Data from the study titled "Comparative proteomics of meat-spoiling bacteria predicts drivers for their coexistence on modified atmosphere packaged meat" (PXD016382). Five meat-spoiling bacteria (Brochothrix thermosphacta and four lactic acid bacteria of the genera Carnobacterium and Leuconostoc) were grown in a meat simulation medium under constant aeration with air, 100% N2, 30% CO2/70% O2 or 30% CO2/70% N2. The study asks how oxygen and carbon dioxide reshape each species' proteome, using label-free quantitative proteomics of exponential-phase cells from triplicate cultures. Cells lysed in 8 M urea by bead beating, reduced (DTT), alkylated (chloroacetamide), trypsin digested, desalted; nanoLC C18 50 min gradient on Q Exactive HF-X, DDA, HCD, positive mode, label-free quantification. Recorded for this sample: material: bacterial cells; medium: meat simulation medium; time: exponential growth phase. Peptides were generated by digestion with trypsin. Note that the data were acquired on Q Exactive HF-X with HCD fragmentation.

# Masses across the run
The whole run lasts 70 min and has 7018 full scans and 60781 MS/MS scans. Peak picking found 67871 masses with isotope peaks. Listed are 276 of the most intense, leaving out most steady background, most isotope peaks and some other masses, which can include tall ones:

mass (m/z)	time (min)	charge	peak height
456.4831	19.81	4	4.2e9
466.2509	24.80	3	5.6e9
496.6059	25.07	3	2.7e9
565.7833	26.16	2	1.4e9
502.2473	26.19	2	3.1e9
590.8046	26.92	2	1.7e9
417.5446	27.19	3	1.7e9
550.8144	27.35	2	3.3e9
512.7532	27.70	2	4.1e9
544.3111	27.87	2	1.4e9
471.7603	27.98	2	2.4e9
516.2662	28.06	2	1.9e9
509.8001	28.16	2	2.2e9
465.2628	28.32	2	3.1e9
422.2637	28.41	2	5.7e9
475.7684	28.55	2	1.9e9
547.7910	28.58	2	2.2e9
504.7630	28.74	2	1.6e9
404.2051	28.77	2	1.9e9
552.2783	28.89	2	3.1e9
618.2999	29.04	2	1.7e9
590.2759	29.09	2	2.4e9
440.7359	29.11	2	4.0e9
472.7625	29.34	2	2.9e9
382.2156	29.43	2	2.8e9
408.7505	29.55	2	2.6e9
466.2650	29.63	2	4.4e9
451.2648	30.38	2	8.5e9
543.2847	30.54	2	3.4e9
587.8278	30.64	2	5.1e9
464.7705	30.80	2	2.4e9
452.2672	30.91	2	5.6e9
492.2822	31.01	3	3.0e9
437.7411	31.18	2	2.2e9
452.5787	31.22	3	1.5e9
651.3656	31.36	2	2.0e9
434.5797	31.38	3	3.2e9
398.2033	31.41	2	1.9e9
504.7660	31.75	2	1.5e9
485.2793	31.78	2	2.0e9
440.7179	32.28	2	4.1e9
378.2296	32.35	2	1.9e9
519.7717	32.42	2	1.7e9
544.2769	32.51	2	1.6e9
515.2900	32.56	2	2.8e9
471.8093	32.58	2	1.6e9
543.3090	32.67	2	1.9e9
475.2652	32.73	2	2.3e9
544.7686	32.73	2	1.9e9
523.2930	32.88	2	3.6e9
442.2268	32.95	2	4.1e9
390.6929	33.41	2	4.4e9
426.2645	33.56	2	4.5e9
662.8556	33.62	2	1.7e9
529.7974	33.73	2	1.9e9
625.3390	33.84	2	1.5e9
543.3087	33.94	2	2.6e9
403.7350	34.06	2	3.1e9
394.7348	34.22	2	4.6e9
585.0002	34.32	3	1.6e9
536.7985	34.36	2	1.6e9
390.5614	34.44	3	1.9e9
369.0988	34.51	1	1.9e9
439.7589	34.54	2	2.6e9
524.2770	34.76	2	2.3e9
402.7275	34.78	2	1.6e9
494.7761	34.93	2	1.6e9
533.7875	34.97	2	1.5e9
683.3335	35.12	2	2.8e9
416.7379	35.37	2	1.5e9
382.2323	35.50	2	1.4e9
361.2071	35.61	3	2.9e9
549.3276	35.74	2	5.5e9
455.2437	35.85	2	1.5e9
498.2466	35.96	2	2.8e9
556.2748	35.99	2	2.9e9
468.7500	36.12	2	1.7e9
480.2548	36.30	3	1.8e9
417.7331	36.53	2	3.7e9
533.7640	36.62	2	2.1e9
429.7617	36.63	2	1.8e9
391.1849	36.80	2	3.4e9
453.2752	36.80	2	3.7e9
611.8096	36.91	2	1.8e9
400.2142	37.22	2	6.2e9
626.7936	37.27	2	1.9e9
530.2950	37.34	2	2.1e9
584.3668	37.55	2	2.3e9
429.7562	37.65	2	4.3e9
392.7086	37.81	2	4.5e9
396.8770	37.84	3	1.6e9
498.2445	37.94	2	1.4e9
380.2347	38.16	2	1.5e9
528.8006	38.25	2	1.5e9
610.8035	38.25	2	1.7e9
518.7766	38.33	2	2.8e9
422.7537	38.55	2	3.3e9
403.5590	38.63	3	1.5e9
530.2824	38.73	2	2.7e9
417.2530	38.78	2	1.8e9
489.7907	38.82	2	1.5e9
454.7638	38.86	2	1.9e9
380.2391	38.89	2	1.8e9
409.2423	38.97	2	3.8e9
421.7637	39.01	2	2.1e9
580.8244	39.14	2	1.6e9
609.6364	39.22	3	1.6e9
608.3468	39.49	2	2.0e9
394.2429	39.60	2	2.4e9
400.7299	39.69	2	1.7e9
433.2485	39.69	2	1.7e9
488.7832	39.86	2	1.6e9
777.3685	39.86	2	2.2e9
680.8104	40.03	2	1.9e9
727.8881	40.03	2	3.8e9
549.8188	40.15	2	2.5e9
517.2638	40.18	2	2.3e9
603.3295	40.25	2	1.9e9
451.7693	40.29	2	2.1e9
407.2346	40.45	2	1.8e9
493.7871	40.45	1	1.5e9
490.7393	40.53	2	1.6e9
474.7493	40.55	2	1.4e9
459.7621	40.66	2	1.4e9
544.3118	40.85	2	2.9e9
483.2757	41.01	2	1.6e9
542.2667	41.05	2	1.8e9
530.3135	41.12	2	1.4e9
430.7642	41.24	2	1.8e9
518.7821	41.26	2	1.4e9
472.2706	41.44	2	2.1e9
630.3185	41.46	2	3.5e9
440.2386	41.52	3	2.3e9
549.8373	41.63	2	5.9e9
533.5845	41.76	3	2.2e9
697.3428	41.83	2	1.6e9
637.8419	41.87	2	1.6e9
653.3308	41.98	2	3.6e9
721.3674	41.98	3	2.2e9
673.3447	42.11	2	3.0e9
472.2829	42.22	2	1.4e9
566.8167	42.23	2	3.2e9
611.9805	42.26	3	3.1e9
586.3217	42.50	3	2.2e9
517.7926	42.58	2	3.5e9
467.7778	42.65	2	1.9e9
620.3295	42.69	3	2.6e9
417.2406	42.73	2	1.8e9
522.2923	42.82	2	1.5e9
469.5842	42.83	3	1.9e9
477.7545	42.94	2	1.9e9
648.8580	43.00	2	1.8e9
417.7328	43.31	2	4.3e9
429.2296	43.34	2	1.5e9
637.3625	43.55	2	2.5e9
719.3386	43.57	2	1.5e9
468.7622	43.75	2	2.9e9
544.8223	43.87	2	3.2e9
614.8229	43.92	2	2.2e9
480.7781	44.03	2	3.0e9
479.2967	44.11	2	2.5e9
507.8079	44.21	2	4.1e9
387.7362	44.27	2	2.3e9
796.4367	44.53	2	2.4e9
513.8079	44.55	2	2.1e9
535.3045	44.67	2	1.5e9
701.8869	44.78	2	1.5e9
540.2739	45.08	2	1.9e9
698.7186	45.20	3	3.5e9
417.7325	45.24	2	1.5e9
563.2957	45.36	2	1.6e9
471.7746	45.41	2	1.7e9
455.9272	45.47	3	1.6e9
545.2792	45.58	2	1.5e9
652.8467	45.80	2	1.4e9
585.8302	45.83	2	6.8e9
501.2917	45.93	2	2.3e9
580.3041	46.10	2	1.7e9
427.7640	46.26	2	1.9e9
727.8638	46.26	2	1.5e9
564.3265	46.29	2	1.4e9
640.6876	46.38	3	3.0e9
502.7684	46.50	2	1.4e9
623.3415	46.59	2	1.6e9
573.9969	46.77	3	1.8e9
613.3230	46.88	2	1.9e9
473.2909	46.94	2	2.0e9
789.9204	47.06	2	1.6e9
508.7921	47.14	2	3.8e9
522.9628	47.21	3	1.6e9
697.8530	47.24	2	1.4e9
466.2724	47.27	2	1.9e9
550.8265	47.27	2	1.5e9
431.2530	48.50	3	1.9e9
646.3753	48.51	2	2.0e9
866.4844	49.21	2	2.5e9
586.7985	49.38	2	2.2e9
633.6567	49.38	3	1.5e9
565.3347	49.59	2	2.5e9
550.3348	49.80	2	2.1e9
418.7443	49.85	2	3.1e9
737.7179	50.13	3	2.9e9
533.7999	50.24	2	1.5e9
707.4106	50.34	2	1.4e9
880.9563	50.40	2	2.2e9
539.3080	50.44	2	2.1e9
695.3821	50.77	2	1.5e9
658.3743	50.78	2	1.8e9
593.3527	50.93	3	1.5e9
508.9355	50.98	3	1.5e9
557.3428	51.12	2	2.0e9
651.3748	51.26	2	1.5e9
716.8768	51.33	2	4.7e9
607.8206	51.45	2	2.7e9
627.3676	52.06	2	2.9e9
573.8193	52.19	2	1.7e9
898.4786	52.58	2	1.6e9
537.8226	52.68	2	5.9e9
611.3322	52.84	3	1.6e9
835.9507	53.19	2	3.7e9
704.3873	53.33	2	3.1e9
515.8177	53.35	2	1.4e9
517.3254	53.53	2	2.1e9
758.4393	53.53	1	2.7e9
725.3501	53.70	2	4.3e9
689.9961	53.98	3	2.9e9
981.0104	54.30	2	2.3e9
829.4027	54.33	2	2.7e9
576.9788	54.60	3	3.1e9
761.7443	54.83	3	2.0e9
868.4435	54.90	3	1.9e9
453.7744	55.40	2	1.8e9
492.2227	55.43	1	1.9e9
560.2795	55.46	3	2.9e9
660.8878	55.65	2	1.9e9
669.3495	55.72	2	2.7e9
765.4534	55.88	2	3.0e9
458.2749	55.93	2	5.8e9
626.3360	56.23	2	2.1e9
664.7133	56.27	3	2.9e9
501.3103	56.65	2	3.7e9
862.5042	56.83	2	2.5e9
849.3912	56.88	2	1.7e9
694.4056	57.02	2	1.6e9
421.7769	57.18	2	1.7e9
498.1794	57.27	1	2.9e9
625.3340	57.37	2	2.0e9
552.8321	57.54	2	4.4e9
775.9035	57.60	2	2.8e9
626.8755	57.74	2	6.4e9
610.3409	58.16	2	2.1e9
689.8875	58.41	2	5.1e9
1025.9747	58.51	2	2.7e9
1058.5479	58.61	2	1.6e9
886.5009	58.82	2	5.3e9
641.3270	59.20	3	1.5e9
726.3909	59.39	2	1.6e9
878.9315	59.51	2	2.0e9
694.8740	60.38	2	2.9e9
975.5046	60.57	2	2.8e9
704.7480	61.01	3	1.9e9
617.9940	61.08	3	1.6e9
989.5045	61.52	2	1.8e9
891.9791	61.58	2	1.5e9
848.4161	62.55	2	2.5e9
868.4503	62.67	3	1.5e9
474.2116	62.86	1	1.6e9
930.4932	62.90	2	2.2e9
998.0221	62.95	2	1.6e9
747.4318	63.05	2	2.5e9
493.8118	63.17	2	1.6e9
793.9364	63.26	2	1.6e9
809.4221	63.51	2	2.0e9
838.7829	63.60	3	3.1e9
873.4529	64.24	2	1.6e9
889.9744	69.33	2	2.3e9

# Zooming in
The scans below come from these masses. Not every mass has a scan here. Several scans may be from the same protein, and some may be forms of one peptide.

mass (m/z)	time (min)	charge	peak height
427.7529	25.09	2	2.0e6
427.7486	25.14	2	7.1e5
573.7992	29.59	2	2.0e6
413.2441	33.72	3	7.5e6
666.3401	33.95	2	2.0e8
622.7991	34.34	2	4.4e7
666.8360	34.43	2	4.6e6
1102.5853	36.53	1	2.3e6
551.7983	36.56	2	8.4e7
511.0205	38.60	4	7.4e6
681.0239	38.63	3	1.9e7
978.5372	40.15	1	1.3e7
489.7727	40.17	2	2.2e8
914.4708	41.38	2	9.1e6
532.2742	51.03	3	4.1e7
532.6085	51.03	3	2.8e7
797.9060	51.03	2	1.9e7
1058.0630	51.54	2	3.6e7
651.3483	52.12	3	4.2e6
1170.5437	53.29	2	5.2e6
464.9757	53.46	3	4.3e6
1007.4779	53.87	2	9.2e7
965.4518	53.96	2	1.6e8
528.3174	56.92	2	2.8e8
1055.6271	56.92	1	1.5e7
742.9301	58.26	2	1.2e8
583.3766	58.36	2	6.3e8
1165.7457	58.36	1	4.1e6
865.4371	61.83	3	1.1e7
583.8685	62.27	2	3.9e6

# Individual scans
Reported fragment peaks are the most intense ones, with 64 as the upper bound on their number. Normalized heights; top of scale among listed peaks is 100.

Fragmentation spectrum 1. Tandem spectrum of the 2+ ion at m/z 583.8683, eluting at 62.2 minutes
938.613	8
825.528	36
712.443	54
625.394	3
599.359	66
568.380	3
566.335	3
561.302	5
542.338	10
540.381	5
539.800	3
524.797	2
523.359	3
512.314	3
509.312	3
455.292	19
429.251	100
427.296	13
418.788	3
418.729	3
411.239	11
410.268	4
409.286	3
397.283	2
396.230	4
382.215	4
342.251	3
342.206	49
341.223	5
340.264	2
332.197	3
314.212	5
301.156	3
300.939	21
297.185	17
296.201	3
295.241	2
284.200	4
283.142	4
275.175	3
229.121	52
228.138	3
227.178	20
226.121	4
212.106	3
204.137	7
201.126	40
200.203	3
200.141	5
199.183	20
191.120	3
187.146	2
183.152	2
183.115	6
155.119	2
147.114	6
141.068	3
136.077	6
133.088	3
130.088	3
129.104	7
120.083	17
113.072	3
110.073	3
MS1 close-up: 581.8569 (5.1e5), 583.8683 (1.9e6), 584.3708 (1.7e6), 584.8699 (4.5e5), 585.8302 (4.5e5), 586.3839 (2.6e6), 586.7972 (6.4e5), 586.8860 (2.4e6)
Top candidate: N[+0.9840]LILLGLPGAGK
Chance of being right: 99%
Other candidates: none found
Identified fragments:
129.104	y1-H2O
130.088	y1-NH3
147.114	y1
199.183	int LI-CO
201.126	a2
204.137	y2
226.121	int PGA
227.178	int LI
229.121	b2
275.175	y3
283.142	int PGAG
284.200	int LLG
314.212	a3
332.197	y4
340.264	int LIL
342.206	b3
397.283	int ILLG
427.296	a4
429.251	y5
455.292	b4
540.381	a5
542.338	y6
568.380	b5
599.359	y7
625.394	b6
712.443	y8
825.528	y9
938.613	y10

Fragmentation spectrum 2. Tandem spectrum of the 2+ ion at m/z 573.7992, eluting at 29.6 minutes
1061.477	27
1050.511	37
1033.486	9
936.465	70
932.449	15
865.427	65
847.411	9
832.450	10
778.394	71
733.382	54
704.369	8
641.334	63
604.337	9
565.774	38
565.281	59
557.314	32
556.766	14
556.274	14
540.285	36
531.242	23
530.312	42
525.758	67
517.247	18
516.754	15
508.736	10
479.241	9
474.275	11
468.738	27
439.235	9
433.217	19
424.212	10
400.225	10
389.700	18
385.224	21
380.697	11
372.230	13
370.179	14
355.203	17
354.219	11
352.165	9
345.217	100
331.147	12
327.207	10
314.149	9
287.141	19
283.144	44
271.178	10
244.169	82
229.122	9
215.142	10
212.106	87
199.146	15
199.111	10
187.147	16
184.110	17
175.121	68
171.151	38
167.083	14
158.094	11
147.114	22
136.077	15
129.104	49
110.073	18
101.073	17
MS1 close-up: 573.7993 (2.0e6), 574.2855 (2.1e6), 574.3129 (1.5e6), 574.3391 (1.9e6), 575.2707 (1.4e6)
Top candidate: LTNNTELGER
Chance of being right: 60%
Other candidates: none found
Identified fragments:
158.094	y1-NH3
175.121	y1
187.147	a2
215.142	b2
287.141	y2-NH3
474.275	y4
508.736	y9-NH3(2+)
517.247	y9(2+)
565.281	prec-NH3(2+)
704.369	y6
932.449	y8
1033.486	y9

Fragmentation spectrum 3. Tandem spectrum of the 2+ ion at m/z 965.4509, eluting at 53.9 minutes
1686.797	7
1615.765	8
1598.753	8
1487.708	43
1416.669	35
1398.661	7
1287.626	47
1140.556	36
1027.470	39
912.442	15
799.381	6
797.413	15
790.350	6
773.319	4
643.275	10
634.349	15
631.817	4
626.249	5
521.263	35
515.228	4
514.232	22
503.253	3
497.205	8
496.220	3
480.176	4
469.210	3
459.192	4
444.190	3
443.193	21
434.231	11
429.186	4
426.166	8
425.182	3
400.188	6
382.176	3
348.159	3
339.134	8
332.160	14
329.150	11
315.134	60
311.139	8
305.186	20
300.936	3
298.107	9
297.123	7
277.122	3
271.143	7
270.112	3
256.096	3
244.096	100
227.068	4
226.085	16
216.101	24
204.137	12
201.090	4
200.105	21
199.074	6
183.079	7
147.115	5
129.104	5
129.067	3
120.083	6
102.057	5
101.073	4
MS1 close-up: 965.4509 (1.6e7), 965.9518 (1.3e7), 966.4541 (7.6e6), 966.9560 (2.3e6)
Top candidate: NEAQAEFLDDYLSETGK
Chance of being right: 99%
Other candidates: none found
Identified fragments:
101.073	immonium Q
102.057	immonium E
120.083	immonium F
129.104	y1-H2O
147.115	y1
183.079	int EA-H2O
200.105	int AQ
201.090	int EA
204.137	y2
216.101	a2
226.085	b2-H2O
227.068	b2-NH3
244.096	b2
271.143	int AQA
277.122	int EF
297.123	b3-H2O
298.107	b3-NH3
305.186	y3
311.139	int EAQ-H2O
315.134	b3
329.150	int EAQ
348.159	int AEF
400.188	int EAQA
425.182	b4-H2O
426.166	b4-NH3
434.231	y4
443.193	b4
496.220	b5-H2O
497.205	b5-NH3
503.253	y5-H2O
514.232	b5
521.263	y5
626.249	b6-NH3
634.349	y6
643.275	b6
773.319	b7-NH3
790.350	b7
797.413	y7
799.381	y14-H2O(2+)
912.442	y8
1027.470	y9
1140.556	y10
1287.626	y11
1398.661	y12-H2O
1416.669	y12
1487.708	y13
1598.753	y14-NH3
1615.765	y14
1686.797	y15

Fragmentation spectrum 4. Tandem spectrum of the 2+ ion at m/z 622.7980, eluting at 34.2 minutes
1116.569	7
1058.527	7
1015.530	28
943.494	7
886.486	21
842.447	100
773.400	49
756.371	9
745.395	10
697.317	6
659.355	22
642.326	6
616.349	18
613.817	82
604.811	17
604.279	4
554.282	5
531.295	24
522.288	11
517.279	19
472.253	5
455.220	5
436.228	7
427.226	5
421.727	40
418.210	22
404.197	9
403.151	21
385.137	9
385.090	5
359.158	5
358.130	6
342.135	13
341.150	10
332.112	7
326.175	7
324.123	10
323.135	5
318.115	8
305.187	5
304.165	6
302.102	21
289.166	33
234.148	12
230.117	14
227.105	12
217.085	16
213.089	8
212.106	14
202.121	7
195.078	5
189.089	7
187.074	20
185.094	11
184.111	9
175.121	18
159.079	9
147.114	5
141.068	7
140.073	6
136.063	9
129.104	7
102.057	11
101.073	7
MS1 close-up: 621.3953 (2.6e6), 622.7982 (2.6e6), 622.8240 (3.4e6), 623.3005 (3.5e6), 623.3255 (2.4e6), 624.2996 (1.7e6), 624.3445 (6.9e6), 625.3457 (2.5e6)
Top candidate: ADDTPEVIDNR
Chance of being right: 99%
Other candidates: none found
Identified fragments:
102.057	immonium E
159.079	a2
175.121	y1
187.074	b2
289.166	y2
302.102	b3
326.175	int PEV
332.112	int DDT
385.137	b4-H2O
403.151	b4
404.197	y3
421.727	y7(2+)
427.226	int TPEV
472.253	y8(2+)
517.279	y4
616.349	y5
745.395	y6
842.447	y7
943.494	y8
1058.527	y9
Looks chimeric with: QTELNQLNER [z=2] - b2 230.117, y2 304.165, b3 359.158, y3 418.210, y4 531.295, y5 659.355, y6 773.400, y7 886.486, y8 1015.530

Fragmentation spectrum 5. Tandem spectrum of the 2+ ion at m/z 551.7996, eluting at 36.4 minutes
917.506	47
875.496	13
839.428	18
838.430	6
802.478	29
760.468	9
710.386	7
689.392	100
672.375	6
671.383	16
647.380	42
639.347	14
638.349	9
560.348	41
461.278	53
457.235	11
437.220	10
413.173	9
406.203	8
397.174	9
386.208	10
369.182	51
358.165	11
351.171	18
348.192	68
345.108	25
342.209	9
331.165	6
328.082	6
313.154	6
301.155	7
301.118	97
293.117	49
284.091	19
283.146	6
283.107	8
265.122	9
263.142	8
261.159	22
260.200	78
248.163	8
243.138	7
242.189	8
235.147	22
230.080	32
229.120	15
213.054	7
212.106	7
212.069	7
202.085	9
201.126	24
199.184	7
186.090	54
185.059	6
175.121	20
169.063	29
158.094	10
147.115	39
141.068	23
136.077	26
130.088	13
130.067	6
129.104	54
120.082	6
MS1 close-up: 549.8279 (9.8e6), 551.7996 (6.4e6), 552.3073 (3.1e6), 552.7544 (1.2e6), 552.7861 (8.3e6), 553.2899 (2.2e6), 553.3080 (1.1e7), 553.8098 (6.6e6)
Top candidate: ANDLEVISNK
Chance of being right: 99%
Other candidates: none found
Identified fragments:
129.104	y1-H2O
130.088	y1-NH3
147.115	y1
158.094	a2
169.063	b2-NH3
186.090	b2
201.126	int IS
202.085	int SN
229.120	int DL
243.138	int LE
261.159	y2
283.107	b3-H2O
284.091	b3-NH3
301.118	b3
331.165	y3-NH3
342.209	int LEV
348.192	y3
358.165	int DLE
397.174	b4-NH3
457.235	int DLEV
461.278	y4
560.348	y5
671.383	y6-H2O
689.392	y6
802.478	y7
917.506	y8
Looks chimeric with: DNDISVNVTK [z=2] - b2 230.080, y2 248.163, b3 345.108, y6 647.380, y7 760.468, y8 875.496

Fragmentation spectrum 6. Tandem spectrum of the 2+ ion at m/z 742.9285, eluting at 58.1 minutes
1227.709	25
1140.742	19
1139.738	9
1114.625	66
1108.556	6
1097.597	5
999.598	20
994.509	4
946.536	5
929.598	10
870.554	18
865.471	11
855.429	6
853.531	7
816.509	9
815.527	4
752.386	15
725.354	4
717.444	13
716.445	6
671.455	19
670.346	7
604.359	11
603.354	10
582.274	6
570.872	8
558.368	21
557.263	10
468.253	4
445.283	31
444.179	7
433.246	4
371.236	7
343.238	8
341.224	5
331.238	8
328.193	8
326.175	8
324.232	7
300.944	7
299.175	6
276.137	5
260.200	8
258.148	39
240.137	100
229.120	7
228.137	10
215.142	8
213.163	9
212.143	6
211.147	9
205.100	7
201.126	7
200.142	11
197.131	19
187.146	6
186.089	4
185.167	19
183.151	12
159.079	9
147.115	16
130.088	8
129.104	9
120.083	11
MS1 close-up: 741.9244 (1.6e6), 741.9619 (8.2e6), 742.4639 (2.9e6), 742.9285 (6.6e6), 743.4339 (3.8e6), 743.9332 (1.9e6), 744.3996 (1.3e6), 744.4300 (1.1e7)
Top candidate: GTVIDEQALINALK
Chance of being right: 99%
Other candidates: none found
Identified fragments:
129.104	y1-H2O
130.088	y1-NH3
147.115	y1
159.079	b2
185.167	int VI-CO
186.089	int NA
200.142	int IN-CO
201.126	int TV
213.163	int VI
228.137	int IN
229.120	int ID
240.137	b3-H2O
258.148	b3
260.200	y2
299.175	int INA
328.193	int VID
331.238	y3
341.224	int LIN
343.238	a4
371.236	b4
444.179	int DEQA
445.283	y4
468.253	b5-H2O
558.368	y5
671.455	y6
725.354	b7-H2O
853.531	y8-NH3
870.554	y8
999.598	y9
1097.597	y10-NH3
1114.625	y10
1227.709	y11
Looks chimeric with: FGATNELGIFEMR [z=2] - b2 205.100, b3 276.137, y4 582.274, y6 752.386, y7 865.471, y8 994.509, y9 1108.556

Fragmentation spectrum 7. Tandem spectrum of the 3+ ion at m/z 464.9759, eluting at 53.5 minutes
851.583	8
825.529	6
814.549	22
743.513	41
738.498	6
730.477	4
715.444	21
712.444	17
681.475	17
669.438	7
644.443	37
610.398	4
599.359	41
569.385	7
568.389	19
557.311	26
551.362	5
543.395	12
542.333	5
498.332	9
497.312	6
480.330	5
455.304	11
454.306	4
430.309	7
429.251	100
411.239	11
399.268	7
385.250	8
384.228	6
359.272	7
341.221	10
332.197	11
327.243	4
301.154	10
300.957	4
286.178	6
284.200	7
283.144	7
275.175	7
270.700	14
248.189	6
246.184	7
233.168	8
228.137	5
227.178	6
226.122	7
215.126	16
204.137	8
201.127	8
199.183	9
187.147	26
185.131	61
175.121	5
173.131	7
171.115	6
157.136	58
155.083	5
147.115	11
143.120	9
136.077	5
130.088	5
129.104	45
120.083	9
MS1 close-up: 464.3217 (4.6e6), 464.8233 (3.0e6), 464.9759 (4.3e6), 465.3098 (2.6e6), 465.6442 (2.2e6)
Against scan 1, the neutral mass is about 226.18 Da heavier. Recurring here: scan 1's y2, y3, y4, y5, y6, y7, y8 and y9. Moved by the same mass: that scan's b2 to 455.304 (b4 here), b3 to 568.389 (b5 here), b4 to 681.475 (b6 here), b6 to 851.583 (b8 here).
Top candidate: VKNLILLGLPGAGK
Chance of being right: 99%
Other candidates: none found
Identified fragments:
129.104	y1-H2O
130.088	y1-NH3
147.115	y1
204.137	y2
226.122	int PGA
275.175	y3
283.144	int PGAG
332.197	y4
341.221	int NLI
429.251	y5
454.306	int NLIL
455.304	b4
542.333	y6
551.362	b5-NH3
568.389	b5
599.359	y7
681.475	b6
712.444	y8
825.529	y9
851.583	b8
Looks chimeric with: LAVTLALVK [z=2] - b2 185.131, y2 246.184, b3 284.200, y3 359.272, b4 385.250, y4 430.309, b5 498.332, y5 543.395, y6 644.443, y7 743.513, y8 814.549

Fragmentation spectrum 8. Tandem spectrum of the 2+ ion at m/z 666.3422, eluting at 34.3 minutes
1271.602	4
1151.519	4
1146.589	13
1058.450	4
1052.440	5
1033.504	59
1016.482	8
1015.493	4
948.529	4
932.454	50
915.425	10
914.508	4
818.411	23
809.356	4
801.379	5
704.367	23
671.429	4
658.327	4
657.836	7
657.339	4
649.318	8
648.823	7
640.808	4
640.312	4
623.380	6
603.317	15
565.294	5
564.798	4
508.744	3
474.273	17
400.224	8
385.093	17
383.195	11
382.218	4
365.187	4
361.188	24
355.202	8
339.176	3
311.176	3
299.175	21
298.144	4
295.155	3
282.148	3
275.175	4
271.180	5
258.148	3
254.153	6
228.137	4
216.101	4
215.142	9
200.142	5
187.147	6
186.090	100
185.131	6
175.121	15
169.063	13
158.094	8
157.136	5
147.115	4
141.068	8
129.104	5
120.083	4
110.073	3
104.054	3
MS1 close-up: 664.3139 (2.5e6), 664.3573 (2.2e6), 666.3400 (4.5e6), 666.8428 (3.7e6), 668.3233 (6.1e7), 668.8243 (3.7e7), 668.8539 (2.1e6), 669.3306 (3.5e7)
Top candidate: ANLTNNTELGER
Chance of being right: 99%
Other candidates: none found
Identified fragments:
158.094	a2
169.063	b2-NH3
175.121	y1
186.090	b2
187.147	int LT-CO
200.142	int NL-CO
215.142	int LT
216.101	int TN
228.137	int NL
271.180	a3
282.148	b3-NH3
299.175	b3
361.188	y3
383.195	b4-NH3
400.224	b4
474.273	y4
508.744	y9-NH3(2+)
564.798	y10-H2O(2+)
603.317	y5
657.339	prec-H2O(2+)
704.367	y6
801.379	y7-NH3
818.411	y7
915.425	y8-NH3
932.454	y8
1015.493	y9-H2O
1016.482	y9-NH3
1033.504	y9
1146.589	y10

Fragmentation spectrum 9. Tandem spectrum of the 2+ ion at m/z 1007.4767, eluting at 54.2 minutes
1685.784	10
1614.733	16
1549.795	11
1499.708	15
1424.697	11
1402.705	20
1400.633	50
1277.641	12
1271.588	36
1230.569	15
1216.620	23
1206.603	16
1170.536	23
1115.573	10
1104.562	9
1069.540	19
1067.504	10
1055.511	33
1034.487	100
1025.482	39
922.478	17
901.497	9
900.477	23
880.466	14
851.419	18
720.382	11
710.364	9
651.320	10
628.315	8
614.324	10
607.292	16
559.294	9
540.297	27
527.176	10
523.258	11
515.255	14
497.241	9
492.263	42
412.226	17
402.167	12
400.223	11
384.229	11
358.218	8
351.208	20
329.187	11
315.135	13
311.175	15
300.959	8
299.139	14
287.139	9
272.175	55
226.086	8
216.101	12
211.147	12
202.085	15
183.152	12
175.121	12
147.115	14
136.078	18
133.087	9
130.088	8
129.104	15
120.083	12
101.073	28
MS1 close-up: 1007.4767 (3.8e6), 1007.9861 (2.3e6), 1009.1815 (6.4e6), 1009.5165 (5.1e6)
Top candidate: LSQADVETDGFMLDGYPR
Chance of being right: 99%
Other candidates: none found
Identified fragments:
101.073	immonium Q
120.083	immonium F
136.078	immonium Y
175.121	y1
272.175	y2
287.139	int SQA
311.175	b3-H2O
315.135	int QAD
329.187	b3
400.223	b4
402.167	int SQAD
492.263	y4
497.241	b5-H2O
515.255	b5
607.292	y5
614.324	b6
720.382	y6
851.419	y7
1055.511	y9
1170.536	y10
1271.588	y11
1400.633	y12
1499.708	y13
1614.733	y14
1685.784	y15

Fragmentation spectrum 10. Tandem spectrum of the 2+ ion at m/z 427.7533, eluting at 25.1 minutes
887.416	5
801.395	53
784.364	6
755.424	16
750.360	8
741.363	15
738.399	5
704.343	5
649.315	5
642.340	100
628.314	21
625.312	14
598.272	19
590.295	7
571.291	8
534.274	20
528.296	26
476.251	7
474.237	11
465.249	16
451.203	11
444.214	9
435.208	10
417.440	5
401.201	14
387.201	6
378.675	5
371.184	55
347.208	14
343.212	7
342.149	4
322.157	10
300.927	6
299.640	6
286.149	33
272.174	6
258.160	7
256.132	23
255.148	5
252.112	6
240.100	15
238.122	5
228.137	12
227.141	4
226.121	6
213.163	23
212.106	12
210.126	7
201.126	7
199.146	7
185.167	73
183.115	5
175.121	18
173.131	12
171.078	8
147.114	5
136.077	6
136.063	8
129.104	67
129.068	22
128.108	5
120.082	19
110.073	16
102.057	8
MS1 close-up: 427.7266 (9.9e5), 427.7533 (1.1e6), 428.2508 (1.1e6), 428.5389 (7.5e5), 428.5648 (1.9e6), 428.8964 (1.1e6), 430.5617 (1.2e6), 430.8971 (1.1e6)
Top candidate: VLNGQAPR
Chance of being right: 99%
Other candidates: none found
Identified fragments:
175.121	y1
185.167	a2
213.163	b2
255.148	y2-NH3
272.174	y2
343.212	y3
528.296	y5
625.312	y6-NH3
642.340	y6
738.399	y7-NH3
755.424	y7

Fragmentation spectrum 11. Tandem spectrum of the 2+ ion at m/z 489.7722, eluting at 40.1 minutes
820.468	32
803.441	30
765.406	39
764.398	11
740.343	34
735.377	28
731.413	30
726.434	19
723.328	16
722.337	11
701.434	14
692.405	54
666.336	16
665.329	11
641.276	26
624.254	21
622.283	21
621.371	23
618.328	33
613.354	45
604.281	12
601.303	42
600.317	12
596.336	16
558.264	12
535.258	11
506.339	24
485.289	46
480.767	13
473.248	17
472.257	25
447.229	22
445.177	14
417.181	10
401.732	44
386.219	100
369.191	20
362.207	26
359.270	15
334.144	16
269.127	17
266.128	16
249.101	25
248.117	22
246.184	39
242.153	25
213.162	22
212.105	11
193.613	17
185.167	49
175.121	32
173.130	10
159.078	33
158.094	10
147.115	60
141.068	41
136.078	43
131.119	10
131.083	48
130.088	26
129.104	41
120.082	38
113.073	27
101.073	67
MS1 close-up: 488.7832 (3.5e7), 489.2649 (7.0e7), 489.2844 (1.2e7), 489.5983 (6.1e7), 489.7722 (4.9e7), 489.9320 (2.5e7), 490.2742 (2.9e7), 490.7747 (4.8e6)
Top candidate: GTQADFIVK
Chance of being right: 99%
Other candidates: none found
Identified fragments:
101.073	immonium Q
120.082	immonium F
129.104	y1-H2O
130.088	y1-NH3
131.083	a2
141.068	b2-H2O
147.115	y1
159.078	b2
246.184	y2
269.127	b3-H2O
334.144	int ADF
359.270	y3
401.732	y7-H2O(2+)
447.229	int ADFI
480.767	prec-H2O(2+)
506.339	y4
621.371	y5
692.405	y6
803.441	y7-NH3
820.468	y7

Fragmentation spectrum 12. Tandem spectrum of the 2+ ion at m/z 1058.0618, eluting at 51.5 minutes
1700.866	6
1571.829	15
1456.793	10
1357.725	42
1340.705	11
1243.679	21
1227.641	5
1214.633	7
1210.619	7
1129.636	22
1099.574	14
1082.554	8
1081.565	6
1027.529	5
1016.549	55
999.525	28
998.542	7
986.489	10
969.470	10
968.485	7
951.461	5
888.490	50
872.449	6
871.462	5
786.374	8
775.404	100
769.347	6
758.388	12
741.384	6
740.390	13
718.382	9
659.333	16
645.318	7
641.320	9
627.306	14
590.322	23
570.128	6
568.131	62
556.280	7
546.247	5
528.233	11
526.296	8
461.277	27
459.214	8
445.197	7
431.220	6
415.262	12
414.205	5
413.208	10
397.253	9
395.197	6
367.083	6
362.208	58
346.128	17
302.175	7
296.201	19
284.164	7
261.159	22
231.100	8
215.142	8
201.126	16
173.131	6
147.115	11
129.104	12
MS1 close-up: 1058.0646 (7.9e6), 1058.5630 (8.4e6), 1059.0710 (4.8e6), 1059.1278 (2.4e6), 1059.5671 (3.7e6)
Top candidate: LSITEDVNNIQIGQEVTNK
Chance of being right: 99%
Other candidates: none found
Identified fragments:
129.104	y1-H2O
147.115	y1
173.131	a2
201.126	b2
215.142	int IT
231.100	int TE
261.159	y2
284.164	int SIT-H2O
296.201	b3-H2O
302.175	int SIT
346.128	int TED
362.208	y3
397.253	b4-H2O
414.205	int GQEV
415.262	b4
431.220	int SITE
445.197	int TEDV
459.214	int ITED
461.277	y4
526.296	b5-H2O
590.322	y5
641.320	b6-H2O
659.333	b6
718.382	y6
740.390	b7-H2O
775.404	y7
871.462	y8-NH3
872.449	b8
888.490	y8
968.485	b9-H2O
969.470	b9-NH3
986.489	b9
998.542	y9-H2O
999.525	y9-NH3
1016.549	y9
1081.565	b10-H2O
1082.554	b10-NH3
1099.574	b10
1129.636	y10
1210.619	b11-NH3
1227.641	b11
1243.679	y11
1357.725	y12
1456.793	y13
1571.829	y14
1700.866	y15

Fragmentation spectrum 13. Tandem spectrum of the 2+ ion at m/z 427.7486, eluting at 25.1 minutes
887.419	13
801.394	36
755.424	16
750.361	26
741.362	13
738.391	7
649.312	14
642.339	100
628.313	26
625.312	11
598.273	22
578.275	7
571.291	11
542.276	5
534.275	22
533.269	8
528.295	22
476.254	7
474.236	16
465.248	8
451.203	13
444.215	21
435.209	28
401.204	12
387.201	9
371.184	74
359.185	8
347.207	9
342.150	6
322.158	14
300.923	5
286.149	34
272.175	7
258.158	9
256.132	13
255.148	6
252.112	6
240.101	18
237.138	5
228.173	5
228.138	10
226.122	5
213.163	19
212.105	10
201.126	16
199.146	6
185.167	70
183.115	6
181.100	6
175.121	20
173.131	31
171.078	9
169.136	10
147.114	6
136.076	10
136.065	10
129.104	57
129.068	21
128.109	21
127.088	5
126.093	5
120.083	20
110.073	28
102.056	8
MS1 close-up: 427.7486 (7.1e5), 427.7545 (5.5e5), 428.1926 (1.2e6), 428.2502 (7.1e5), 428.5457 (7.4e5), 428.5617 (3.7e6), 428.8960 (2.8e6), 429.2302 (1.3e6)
The same precursor as scan 10 and at about the same time. The peaks in common include that scan's b2, y1, y2, y5, y6 and y7.
Top candidate: VLNGQAPR
Chance of being right: 90%
Other candidates: none found
Identified fragments:
175.121	y1
185.167	a2
213.163	b2
255.148	y2-NH3
272.175	y2
528.295	y5
625.312	y6-NH3
642.339	y6
738.391	y7-NH3
755.424	y7

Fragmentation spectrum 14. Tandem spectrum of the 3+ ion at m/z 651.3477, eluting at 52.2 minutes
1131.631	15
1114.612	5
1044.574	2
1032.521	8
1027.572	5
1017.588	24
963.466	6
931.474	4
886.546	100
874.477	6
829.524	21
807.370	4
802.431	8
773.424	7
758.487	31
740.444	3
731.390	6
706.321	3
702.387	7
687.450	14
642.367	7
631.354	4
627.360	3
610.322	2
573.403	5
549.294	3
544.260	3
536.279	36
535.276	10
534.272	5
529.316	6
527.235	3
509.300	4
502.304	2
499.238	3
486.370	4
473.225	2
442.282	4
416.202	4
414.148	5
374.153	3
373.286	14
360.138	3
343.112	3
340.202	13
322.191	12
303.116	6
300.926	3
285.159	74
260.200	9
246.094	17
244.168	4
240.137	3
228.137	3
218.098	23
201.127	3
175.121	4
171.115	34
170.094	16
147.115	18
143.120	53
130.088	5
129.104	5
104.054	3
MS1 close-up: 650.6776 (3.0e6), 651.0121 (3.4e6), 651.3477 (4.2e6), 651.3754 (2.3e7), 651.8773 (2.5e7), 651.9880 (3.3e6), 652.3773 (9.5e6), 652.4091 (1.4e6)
Top candidate: SREAFDTVGLTAAEEVVR as its M+2 isotope
Chance of being right: 90%
Other candidates: none found
Identified fragments:
175.121	y1
473.225	b9-H2O(2+)
502.304	y4
631.354	y5
702.387	y6
706.321	b6
773.424	y7
807.370	b7
874.477	y8
963.466	b9
1044.574	y10

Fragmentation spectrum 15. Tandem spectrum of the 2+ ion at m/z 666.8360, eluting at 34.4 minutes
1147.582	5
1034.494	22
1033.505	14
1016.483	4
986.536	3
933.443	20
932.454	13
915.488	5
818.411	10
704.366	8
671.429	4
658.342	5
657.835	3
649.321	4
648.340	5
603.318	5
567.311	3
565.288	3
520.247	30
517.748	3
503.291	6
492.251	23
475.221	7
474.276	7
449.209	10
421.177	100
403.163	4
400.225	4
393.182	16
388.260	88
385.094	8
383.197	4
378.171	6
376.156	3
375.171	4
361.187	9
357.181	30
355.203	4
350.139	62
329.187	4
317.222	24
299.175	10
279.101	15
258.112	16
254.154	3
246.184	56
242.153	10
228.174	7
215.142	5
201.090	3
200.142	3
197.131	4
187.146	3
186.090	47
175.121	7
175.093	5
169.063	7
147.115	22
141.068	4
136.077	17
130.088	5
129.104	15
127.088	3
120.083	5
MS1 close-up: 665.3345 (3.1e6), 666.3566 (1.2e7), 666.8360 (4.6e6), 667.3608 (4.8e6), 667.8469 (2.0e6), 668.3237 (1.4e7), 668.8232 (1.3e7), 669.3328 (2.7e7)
Compared with scan 8, this peptide measures about 0.99 Da heavier. Recurring here: that scan's b3, b4, y1, y3, y4, y5, y6 and y7. Shifted by that mass: scan 8's y8 to 933.443, y9 to 1034.494, y10 to 1147.582.
Top candidate: ANLTN[+0.9840]NTELGER
Chance of being right: 95%
Other candidates: none found
Identified fragments:
169.063	b2-NH3
175.121	y1
186.090	b2
299.175	b3
329.187	int NLT
361.187	y3
383.197	b4-NH3
400.225	b4
474.276	y4
517.748	y9(2+)
565.288	y10-H2O(2+)
603.318	y5
704.366	y6
818.411	y7
933.443	y8
1016.483	y9-H2O
1034.494	y9
1147.582	y10

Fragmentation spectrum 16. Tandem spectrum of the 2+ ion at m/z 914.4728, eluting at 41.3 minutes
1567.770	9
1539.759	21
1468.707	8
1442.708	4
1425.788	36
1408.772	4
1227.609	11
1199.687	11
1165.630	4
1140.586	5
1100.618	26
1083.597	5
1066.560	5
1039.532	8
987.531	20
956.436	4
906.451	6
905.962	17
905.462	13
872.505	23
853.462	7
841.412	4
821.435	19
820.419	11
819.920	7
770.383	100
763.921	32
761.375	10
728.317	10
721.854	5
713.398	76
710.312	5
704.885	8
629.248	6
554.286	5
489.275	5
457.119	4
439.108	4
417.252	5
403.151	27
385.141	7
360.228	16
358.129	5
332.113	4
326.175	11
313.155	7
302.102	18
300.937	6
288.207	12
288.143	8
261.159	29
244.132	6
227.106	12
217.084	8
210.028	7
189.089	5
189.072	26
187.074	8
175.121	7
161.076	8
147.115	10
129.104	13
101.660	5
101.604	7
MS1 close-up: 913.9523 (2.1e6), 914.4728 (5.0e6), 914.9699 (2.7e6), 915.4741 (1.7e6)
Compared with scan 4, this peptide measures about 583.35 Da heavier. Recurring here: that scan's b2, b3 and b4. Shifted by that mass: scan 4's y2 to 872.505 (y7 here), y3 to 987.531 (y8 here), y4 to 1100.618 (y9 here), y5 to 1199.687 (y10 here), y7 to 1425.788 (y12 here).
Top candidate: ADDTPEVIDNRLEVNK
Chance of being right: 99%
Other candidates: none found
Identified fragments:
129.104	y1-H2O
147.115	y1
187.074	b2
189.089	int DT-CO
217.084	int DT
227.106	int PE
244.132	y2-NH3
261.159	y2
302.102	b3
326.175	int PEV
332.113	int DDT
360.228	y3
385.141	b4-H2O
403.151	b4
489.275	y4
554.286	int PEVID
629.248	b6
704.885	y12-NH3(2+)
710.312	b7-H2O
713.398	y12(2+)
728.317	b7
763.921	y13(2+)
821.435	y14(2+)
841.412	b15(2+)
872.505	y7
905.462	prec-H2O(2+)
905.962	prec-NH3(2+)
956.436	b9
987.531	y8
1083.597	y9-NH3
1100.618	y9
1199.687	y10
1425.788	y12
1468.707	b13
1567.770	b14
Looks chimeric with: GMVPSGASTGEHEAVELR [z=2] - y1 175.121, b2 189.072, b3 288.143, y2 288.207, y3 417.252, y7 853.462, y9 1039.532, y11 1227.609, y14 1442.708, y15 1539.759

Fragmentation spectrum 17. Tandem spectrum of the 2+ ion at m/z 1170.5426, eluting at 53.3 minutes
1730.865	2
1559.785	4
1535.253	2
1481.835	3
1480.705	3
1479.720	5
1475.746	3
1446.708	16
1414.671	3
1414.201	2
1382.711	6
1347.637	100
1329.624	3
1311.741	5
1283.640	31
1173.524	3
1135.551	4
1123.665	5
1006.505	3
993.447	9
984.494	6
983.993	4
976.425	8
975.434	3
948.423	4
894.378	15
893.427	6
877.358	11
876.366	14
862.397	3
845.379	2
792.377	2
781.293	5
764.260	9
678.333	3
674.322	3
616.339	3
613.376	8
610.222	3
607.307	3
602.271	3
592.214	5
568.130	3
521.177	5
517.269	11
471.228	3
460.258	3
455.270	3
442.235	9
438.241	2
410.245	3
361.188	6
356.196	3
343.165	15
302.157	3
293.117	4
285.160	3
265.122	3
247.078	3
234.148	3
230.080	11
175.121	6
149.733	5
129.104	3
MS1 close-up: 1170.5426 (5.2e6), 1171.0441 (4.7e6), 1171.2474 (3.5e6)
Top candidate: EYMDAGNLVPDEITNAM[+15.9949]VADR
Chance of being right: 99%
Other candidates: none found
Identified fragments:
175.121	y1
247.078	int MD
265.122	a2
285.160	int GNL
293.117	b2
356.196	int AGNL
361.188	y3
460.258	y4
521.177	b4-H2O
592.214	b5-H2O
610.222	b5
674.322	y12(2+)
678.333	y6
764.260	b7-NH3
781.293	b7
792.377	y7
876.366	b8-H2O
877.358	b8-NH3
893.427	y8
894.378	b8
975.434	b9-H2O
976.425	b9-NH3
993.447	b9
1006.505	y9
1135.551	y10
1283.640	y12-CH4SO
1329.624	y12-H2O
1347.637	y12
1382.711	y13-CH4SO
1446.708	y13
1559.785	y14
1730.865	y16

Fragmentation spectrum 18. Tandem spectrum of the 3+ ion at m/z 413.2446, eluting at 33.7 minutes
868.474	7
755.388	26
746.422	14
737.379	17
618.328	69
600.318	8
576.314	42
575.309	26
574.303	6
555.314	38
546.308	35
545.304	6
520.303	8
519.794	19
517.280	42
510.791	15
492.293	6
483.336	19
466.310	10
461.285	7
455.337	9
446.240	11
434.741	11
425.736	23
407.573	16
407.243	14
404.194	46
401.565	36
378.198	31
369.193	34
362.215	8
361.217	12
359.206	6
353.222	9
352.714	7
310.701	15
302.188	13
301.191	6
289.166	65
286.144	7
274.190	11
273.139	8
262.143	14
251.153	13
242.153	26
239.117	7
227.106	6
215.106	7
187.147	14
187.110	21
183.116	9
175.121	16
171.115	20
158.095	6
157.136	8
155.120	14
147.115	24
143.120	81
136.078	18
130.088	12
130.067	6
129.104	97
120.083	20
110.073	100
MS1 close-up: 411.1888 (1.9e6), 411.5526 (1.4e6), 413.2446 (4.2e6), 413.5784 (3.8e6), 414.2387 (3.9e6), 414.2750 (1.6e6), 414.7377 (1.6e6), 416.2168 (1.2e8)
Top candidate: KAGILHTIDGGR
Chance of being right: 99%
Other candidates: none found
Identified fragments:
110.073	immonium H
120.083	b3-H2O(2+)
143.120	int GI-CO
158.095	y1-NH3
171.115	int GI
175.121	y1
183.116	b2-NH3
239.117	int HT
242.153	int AGI
251.153	int LH
286.144	int IDG
289.166	y3
302.188	b6-NH3(2+)
310.701	b6(2+)
352.714	b7-NH3(2+)
353.222	b4-NH3
369.193	y7-H2O(2+)
378.198	y7(2+)
404.194	y4
407.243	prec-H2O(3+)
407.573	prec-NH3(3+)
425.736	y8-H2O(2+)
434.741	y8(2+)
455.337	a5
466.310	b5-NH3
483.336	b5
510.791	y10-H2O(2+)
517.280	y5
519.794	y10(2+)
546.308	y11-H2O(2+)
555.314	y11(2+)
600.318	y6-H2O
618.328	y6
737.379	y7-H2O
755.388	y7
868.474	y8

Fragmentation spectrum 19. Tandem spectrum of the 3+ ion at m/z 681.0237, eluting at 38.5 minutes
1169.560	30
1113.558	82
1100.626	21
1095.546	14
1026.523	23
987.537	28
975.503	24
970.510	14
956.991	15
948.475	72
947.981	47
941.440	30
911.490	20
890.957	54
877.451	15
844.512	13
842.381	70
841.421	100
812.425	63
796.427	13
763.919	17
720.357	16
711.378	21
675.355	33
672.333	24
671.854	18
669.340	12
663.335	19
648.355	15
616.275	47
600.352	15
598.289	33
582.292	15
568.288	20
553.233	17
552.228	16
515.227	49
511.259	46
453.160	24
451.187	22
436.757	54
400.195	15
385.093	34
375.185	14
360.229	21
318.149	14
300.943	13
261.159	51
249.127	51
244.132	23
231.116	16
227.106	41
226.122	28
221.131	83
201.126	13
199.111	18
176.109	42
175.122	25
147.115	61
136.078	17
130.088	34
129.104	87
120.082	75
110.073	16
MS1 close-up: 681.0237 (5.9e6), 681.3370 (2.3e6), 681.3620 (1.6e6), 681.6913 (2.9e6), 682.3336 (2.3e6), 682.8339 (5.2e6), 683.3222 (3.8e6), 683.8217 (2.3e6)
Against scan 16, the neutral mass is about 213.12 Da heavier. Shared peaks include scan 16's y1, y2, y3, y8, y9 and y13(2+). Moved by the same mass: scan 16's b2 to 400.195 (b4 here), b3 to 515.227 (b5 here), b4 to 616.275 (b6 here), b6 to 842.381 (b8 here), b7 to 941.440 (b9 here).
Top candidate: GRADDTPEVIDNRLEVNK
Chance of being right: 99%
Other candidates: none found
Identified fragments:
129.104	y1-H2O
130.088	y1-NH3
147.115	y1
244.132	y2-NH3
261.159	y2
360.229	y3
400.195	b4
436.757	y7(2+)
515.227	b5
600.352	y10(2+)
616.275	b6
675.355	prec-NH3(3+)
720.357	b13(2+)
763.919	y13(2+)
812.425	y14-H2O(2+)
841.421	b15(2+)
842.381	b8
890.957	b16(2+)
941.440	b9
947.981	b17(2+)
948.475	b17(2+)+i
970.510	y8-NH3
987.537	y8
1100.626	y9
1169.560	b11

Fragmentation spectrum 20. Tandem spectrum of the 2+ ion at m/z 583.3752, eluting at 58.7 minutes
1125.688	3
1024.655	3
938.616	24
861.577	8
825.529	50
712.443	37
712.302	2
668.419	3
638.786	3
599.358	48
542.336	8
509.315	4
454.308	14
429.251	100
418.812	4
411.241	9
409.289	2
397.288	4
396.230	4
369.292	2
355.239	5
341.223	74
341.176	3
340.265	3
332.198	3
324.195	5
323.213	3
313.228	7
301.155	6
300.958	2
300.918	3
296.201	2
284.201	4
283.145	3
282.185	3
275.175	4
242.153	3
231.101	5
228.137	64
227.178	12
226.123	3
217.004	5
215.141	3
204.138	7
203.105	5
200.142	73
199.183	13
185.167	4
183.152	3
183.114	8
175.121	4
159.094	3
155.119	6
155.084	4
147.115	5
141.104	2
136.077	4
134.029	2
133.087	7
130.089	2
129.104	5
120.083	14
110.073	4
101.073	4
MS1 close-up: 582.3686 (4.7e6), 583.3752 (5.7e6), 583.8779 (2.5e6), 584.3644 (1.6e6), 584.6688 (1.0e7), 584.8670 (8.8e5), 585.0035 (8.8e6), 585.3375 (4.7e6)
Relative to scan 1, the neutral mass is about 0.99 Da lighter. Shared peaks include that scan's y3, y4, y5, y6, y7, y8, y9 and y10. Shifted by that mass: scan 1's b2 to 228.137, b3 to 341.223, b4 to 454.308.
Top candidate: NLILLGLPGAGK
Chance of being right: 99%
Other candidates: none found
Identified fragments:
129.104	y1-H2O
130.089	y1-NH3
147.115	y1
155.084	int PG
199.183	int LI-CO
200.142	a2
204.138	y2
226.123	int PGA
227.178	int LI
228.137	b2
275.175	y3
283.145	int PGAG
284.201	int LLG
313.228	a3
323.213	b3-H2O
324.195	b3-NH3
332.198	y4
340.265	int LIL
341.223	b3
397.288	int ILLG
429.251	y5
454.308	b4
542.336	y6
599.358	y7
712.443	y8
825.529	y9
938.616	y10

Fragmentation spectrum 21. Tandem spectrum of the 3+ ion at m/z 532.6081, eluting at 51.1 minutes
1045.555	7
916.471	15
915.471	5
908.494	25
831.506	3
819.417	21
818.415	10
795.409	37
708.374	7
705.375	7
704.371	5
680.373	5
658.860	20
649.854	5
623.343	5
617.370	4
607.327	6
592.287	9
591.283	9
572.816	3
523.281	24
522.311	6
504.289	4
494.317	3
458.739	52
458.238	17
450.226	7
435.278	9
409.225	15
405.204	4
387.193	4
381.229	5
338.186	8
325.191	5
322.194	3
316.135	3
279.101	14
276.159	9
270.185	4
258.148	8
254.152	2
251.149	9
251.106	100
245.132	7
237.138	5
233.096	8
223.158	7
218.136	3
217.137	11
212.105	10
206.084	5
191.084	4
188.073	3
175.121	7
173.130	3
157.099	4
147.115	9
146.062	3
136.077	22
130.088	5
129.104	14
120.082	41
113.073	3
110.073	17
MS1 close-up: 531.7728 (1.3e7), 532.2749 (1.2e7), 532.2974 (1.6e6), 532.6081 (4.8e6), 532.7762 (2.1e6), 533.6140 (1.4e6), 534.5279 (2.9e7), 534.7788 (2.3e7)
Top candidate: DYATVHISTGDIFR as its M+1 isotope
Chance of being right: 99%
Other candidates: none found
Identified fragments:
110.073	immonium H
120.082	immonium F
136.077	immonium Y
175.121	y1
237.138	int VH
251.106	a2
279.101	b2
322.194	y2
338.186	int TVH
387.193	int TGDI
409.225	int ATVH
435.278	y3
523.281	y9(2+)
572.816	y10(2+)
607.327	y5
623.343	y11(2+)
649.854	y12-H2O(2+)
658.860	y12(2+)
708.374	y6
795.409	y7
908.494	y8
1045.555	y9

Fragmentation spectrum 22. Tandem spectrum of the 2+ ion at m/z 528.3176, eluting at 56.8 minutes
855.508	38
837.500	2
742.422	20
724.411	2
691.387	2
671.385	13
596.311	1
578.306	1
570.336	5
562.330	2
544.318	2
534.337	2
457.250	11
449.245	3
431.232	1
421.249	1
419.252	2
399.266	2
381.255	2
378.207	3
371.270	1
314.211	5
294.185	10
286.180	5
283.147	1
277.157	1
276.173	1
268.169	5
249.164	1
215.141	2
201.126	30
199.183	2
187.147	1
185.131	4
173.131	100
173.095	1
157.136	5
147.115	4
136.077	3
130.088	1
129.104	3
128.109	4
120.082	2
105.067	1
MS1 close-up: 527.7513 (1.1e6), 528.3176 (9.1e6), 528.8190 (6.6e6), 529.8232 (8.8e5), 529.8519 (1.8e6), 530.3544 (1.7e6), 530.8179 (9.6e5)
Top candidate: SILATLYFK
Chance of being right: 99%
Other candidates: none found
Identified fragments:
120.082	immonium F
129.104	y1-H2O
130.088	y1-NH3
136.077	immonium Y
147.115	y1
157.136	int LA-CO
173.095	int AT
173.131	a2
185.131	int LA
187.147	int TL-CO
201.126	b2
215.141	int TL
268.169	int LAT-H2O
276.173	y2-H2O
277.157	y2-NH3
286.180	int LAT
294.185	y2
314.211	b3
378.207	int TLY
399.266	int ILAT
419.252	y7-H2O(2+)
449.245	int ATLY
457.250	y3
570.336	y4
671.385	y5
724.411	y6-H2O
742.422	y6
837.500	y7-H2O
855.508	y7

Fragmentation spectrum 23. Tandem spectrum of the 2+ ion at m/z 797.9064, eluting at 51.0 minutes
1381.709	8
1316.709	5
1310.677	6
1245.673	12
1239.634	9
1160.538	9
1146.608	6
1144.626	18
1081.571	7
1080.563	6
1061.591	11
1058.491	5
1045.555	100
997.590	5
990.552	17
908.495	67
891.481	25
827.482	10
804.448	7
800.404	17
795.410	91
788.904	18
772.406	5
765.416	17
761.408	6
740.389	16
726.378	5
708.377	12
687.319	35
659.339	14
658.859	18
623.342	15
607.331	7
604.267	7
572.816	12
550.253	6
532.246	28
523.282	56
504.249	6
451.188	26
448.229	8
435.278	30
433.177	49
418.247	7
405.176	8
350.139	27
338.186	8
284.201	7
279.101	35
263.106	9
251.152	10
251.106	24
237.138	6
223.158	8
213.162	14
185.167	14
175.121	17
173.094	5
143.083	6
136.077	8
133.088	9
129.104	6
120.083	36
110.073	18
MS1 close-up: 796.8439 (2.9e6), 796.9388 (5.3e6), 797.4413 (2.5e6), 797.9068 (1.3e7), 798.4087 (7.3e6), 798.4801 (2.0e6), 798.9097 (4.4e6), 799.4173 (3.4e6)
Top candidate: DYATVHISTGDIFR
Chance of being right: 99%
Other candidates: none found
Identified fragments:
110.073	immonium H
120.083	immonium F
136.077	immonium Y
173.094	int AT
175.121	y1
223.158	int HI-CO
237.138	int VH
251.106	a2
251.152	int HI
279.101	b2
338.186	int TVH
350.139	b3
418.247	y3-NH3
433.177	b4-H2O
435.278	y3
451.188	b4
523.282	y9(2+)
532.246	b5-H2O
550.253	b5
572.816	y10(2+)
607.331	y5
623.342	y11(2+)
658.859	y12(2+)
687.319	b6
708.377	y6
740.389	y13(2+)
772.406	a7
788.904	prec-H2O(2+)
795.410	y7
800.404	b7
908.495	y8
1045.555	y9
1144.626	y10
1160.538	b11
1245.673	y11
1316.709	y12

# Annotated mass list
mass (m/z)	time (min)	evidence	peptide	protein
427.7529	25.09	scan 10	VLNGQAPR	Hydroxyacid dehydrogenase (A0AB35FXJ3)
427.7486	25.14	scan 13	VLNGQAPR	Hydroxyacid dehydrogenase (A0AB35FXJ3)
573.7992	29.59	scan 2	LTNNTELGER (uncertain)	adk, if the peptide is right
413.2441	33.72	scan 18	KAGILHTIDGGR	adk
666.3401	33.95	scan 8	ANLTNNTELGER	adk
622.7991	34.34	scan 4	ADDTPEVIDNR	adk
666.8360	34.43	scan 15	ANLTN[+0.9840]NTELGER	adk
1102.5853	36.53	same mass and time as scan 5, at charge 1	ANDLEVISNK	Hydroxyacid dehydrogenase (A0AB35FXJ3)
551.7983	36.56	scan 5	ANDLEVISNK	Hydroxyacid dehydrogenase (A0AB35FXJ3)
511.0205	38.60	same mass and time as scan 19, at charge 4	GRADDTPEVIDNRLEVNK	adk
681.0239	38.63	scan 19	GRADDTPEVIDNRLEVNK	adk
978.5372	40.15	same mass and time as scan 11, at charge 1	GTQADFIVK	adk
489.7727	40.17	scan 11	GTQADFIVK	adk
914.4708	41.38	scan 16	ADDTPEVIDNRLEVNK	adk
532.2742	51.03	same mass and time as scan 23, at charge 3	DYATVHISTGDIFR	adk
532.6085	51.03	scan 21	DYATVHISTGDIFR as its M+1 isotope	adk
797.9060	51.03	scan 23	DYATVHISTGDIFR	adk
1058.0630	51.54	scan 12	LSITEDVNNIQIGQEVTNK	Hydroxyacid dehydrogenase (A0AB35FXJ3)
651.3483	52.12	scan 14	SREAFDTVGLTAAEEVVR as its M+2 isotope	Hydroxyacid dehydrogenase (A0AB35FXJ3)
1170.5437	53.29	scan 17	EYMDAGNLVPDEITNAM[+15.9949]VADR	adk
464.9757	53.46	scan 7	VKNLILLGLPGAGK	adk
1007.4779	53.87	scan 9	LSQADVETDGFMLDGYPR	adk
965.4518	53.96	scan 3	NEAQAEFLDDYLSETGK	adk
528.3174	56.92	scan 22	SILATLYFK	adk
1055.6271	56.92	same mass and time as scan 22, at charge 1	SILATLYFK	adk
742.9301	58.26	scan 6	GTVIDEQALINALK	Hydroxyacid dehydrogenase (A0AB35FXJ3)
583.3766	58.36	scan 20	NLILLGLPGAGK	adk
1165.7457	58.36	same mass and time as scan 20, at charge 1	NLILLGLPGAGK	adk
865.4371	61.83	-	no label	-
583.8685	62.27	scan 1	N[+0.9840]LILLGLPGAGK	adk

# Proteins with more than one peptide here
- Scans 1, 3, 4, 7, 8, 9, 11, 15, 16, 17, 18, 19, 20, 21, 22 and 23: 13 peptides of Adenylate kinase (adk, A0AB35G074). These scans cover residues 2-50, 53-117, 131-148 and 160-171 of its 187 residues. Scan 2 may belong here too.
- Scans 5, 6, 10, 12, 13 and 14: 5 peptides of Hydroxyacid dehydrogenase (KII88_01890, A0AB35FXJ3). These scans cover residues 20-29, 119-137, 224-237 and 276-301 of its 305 residues.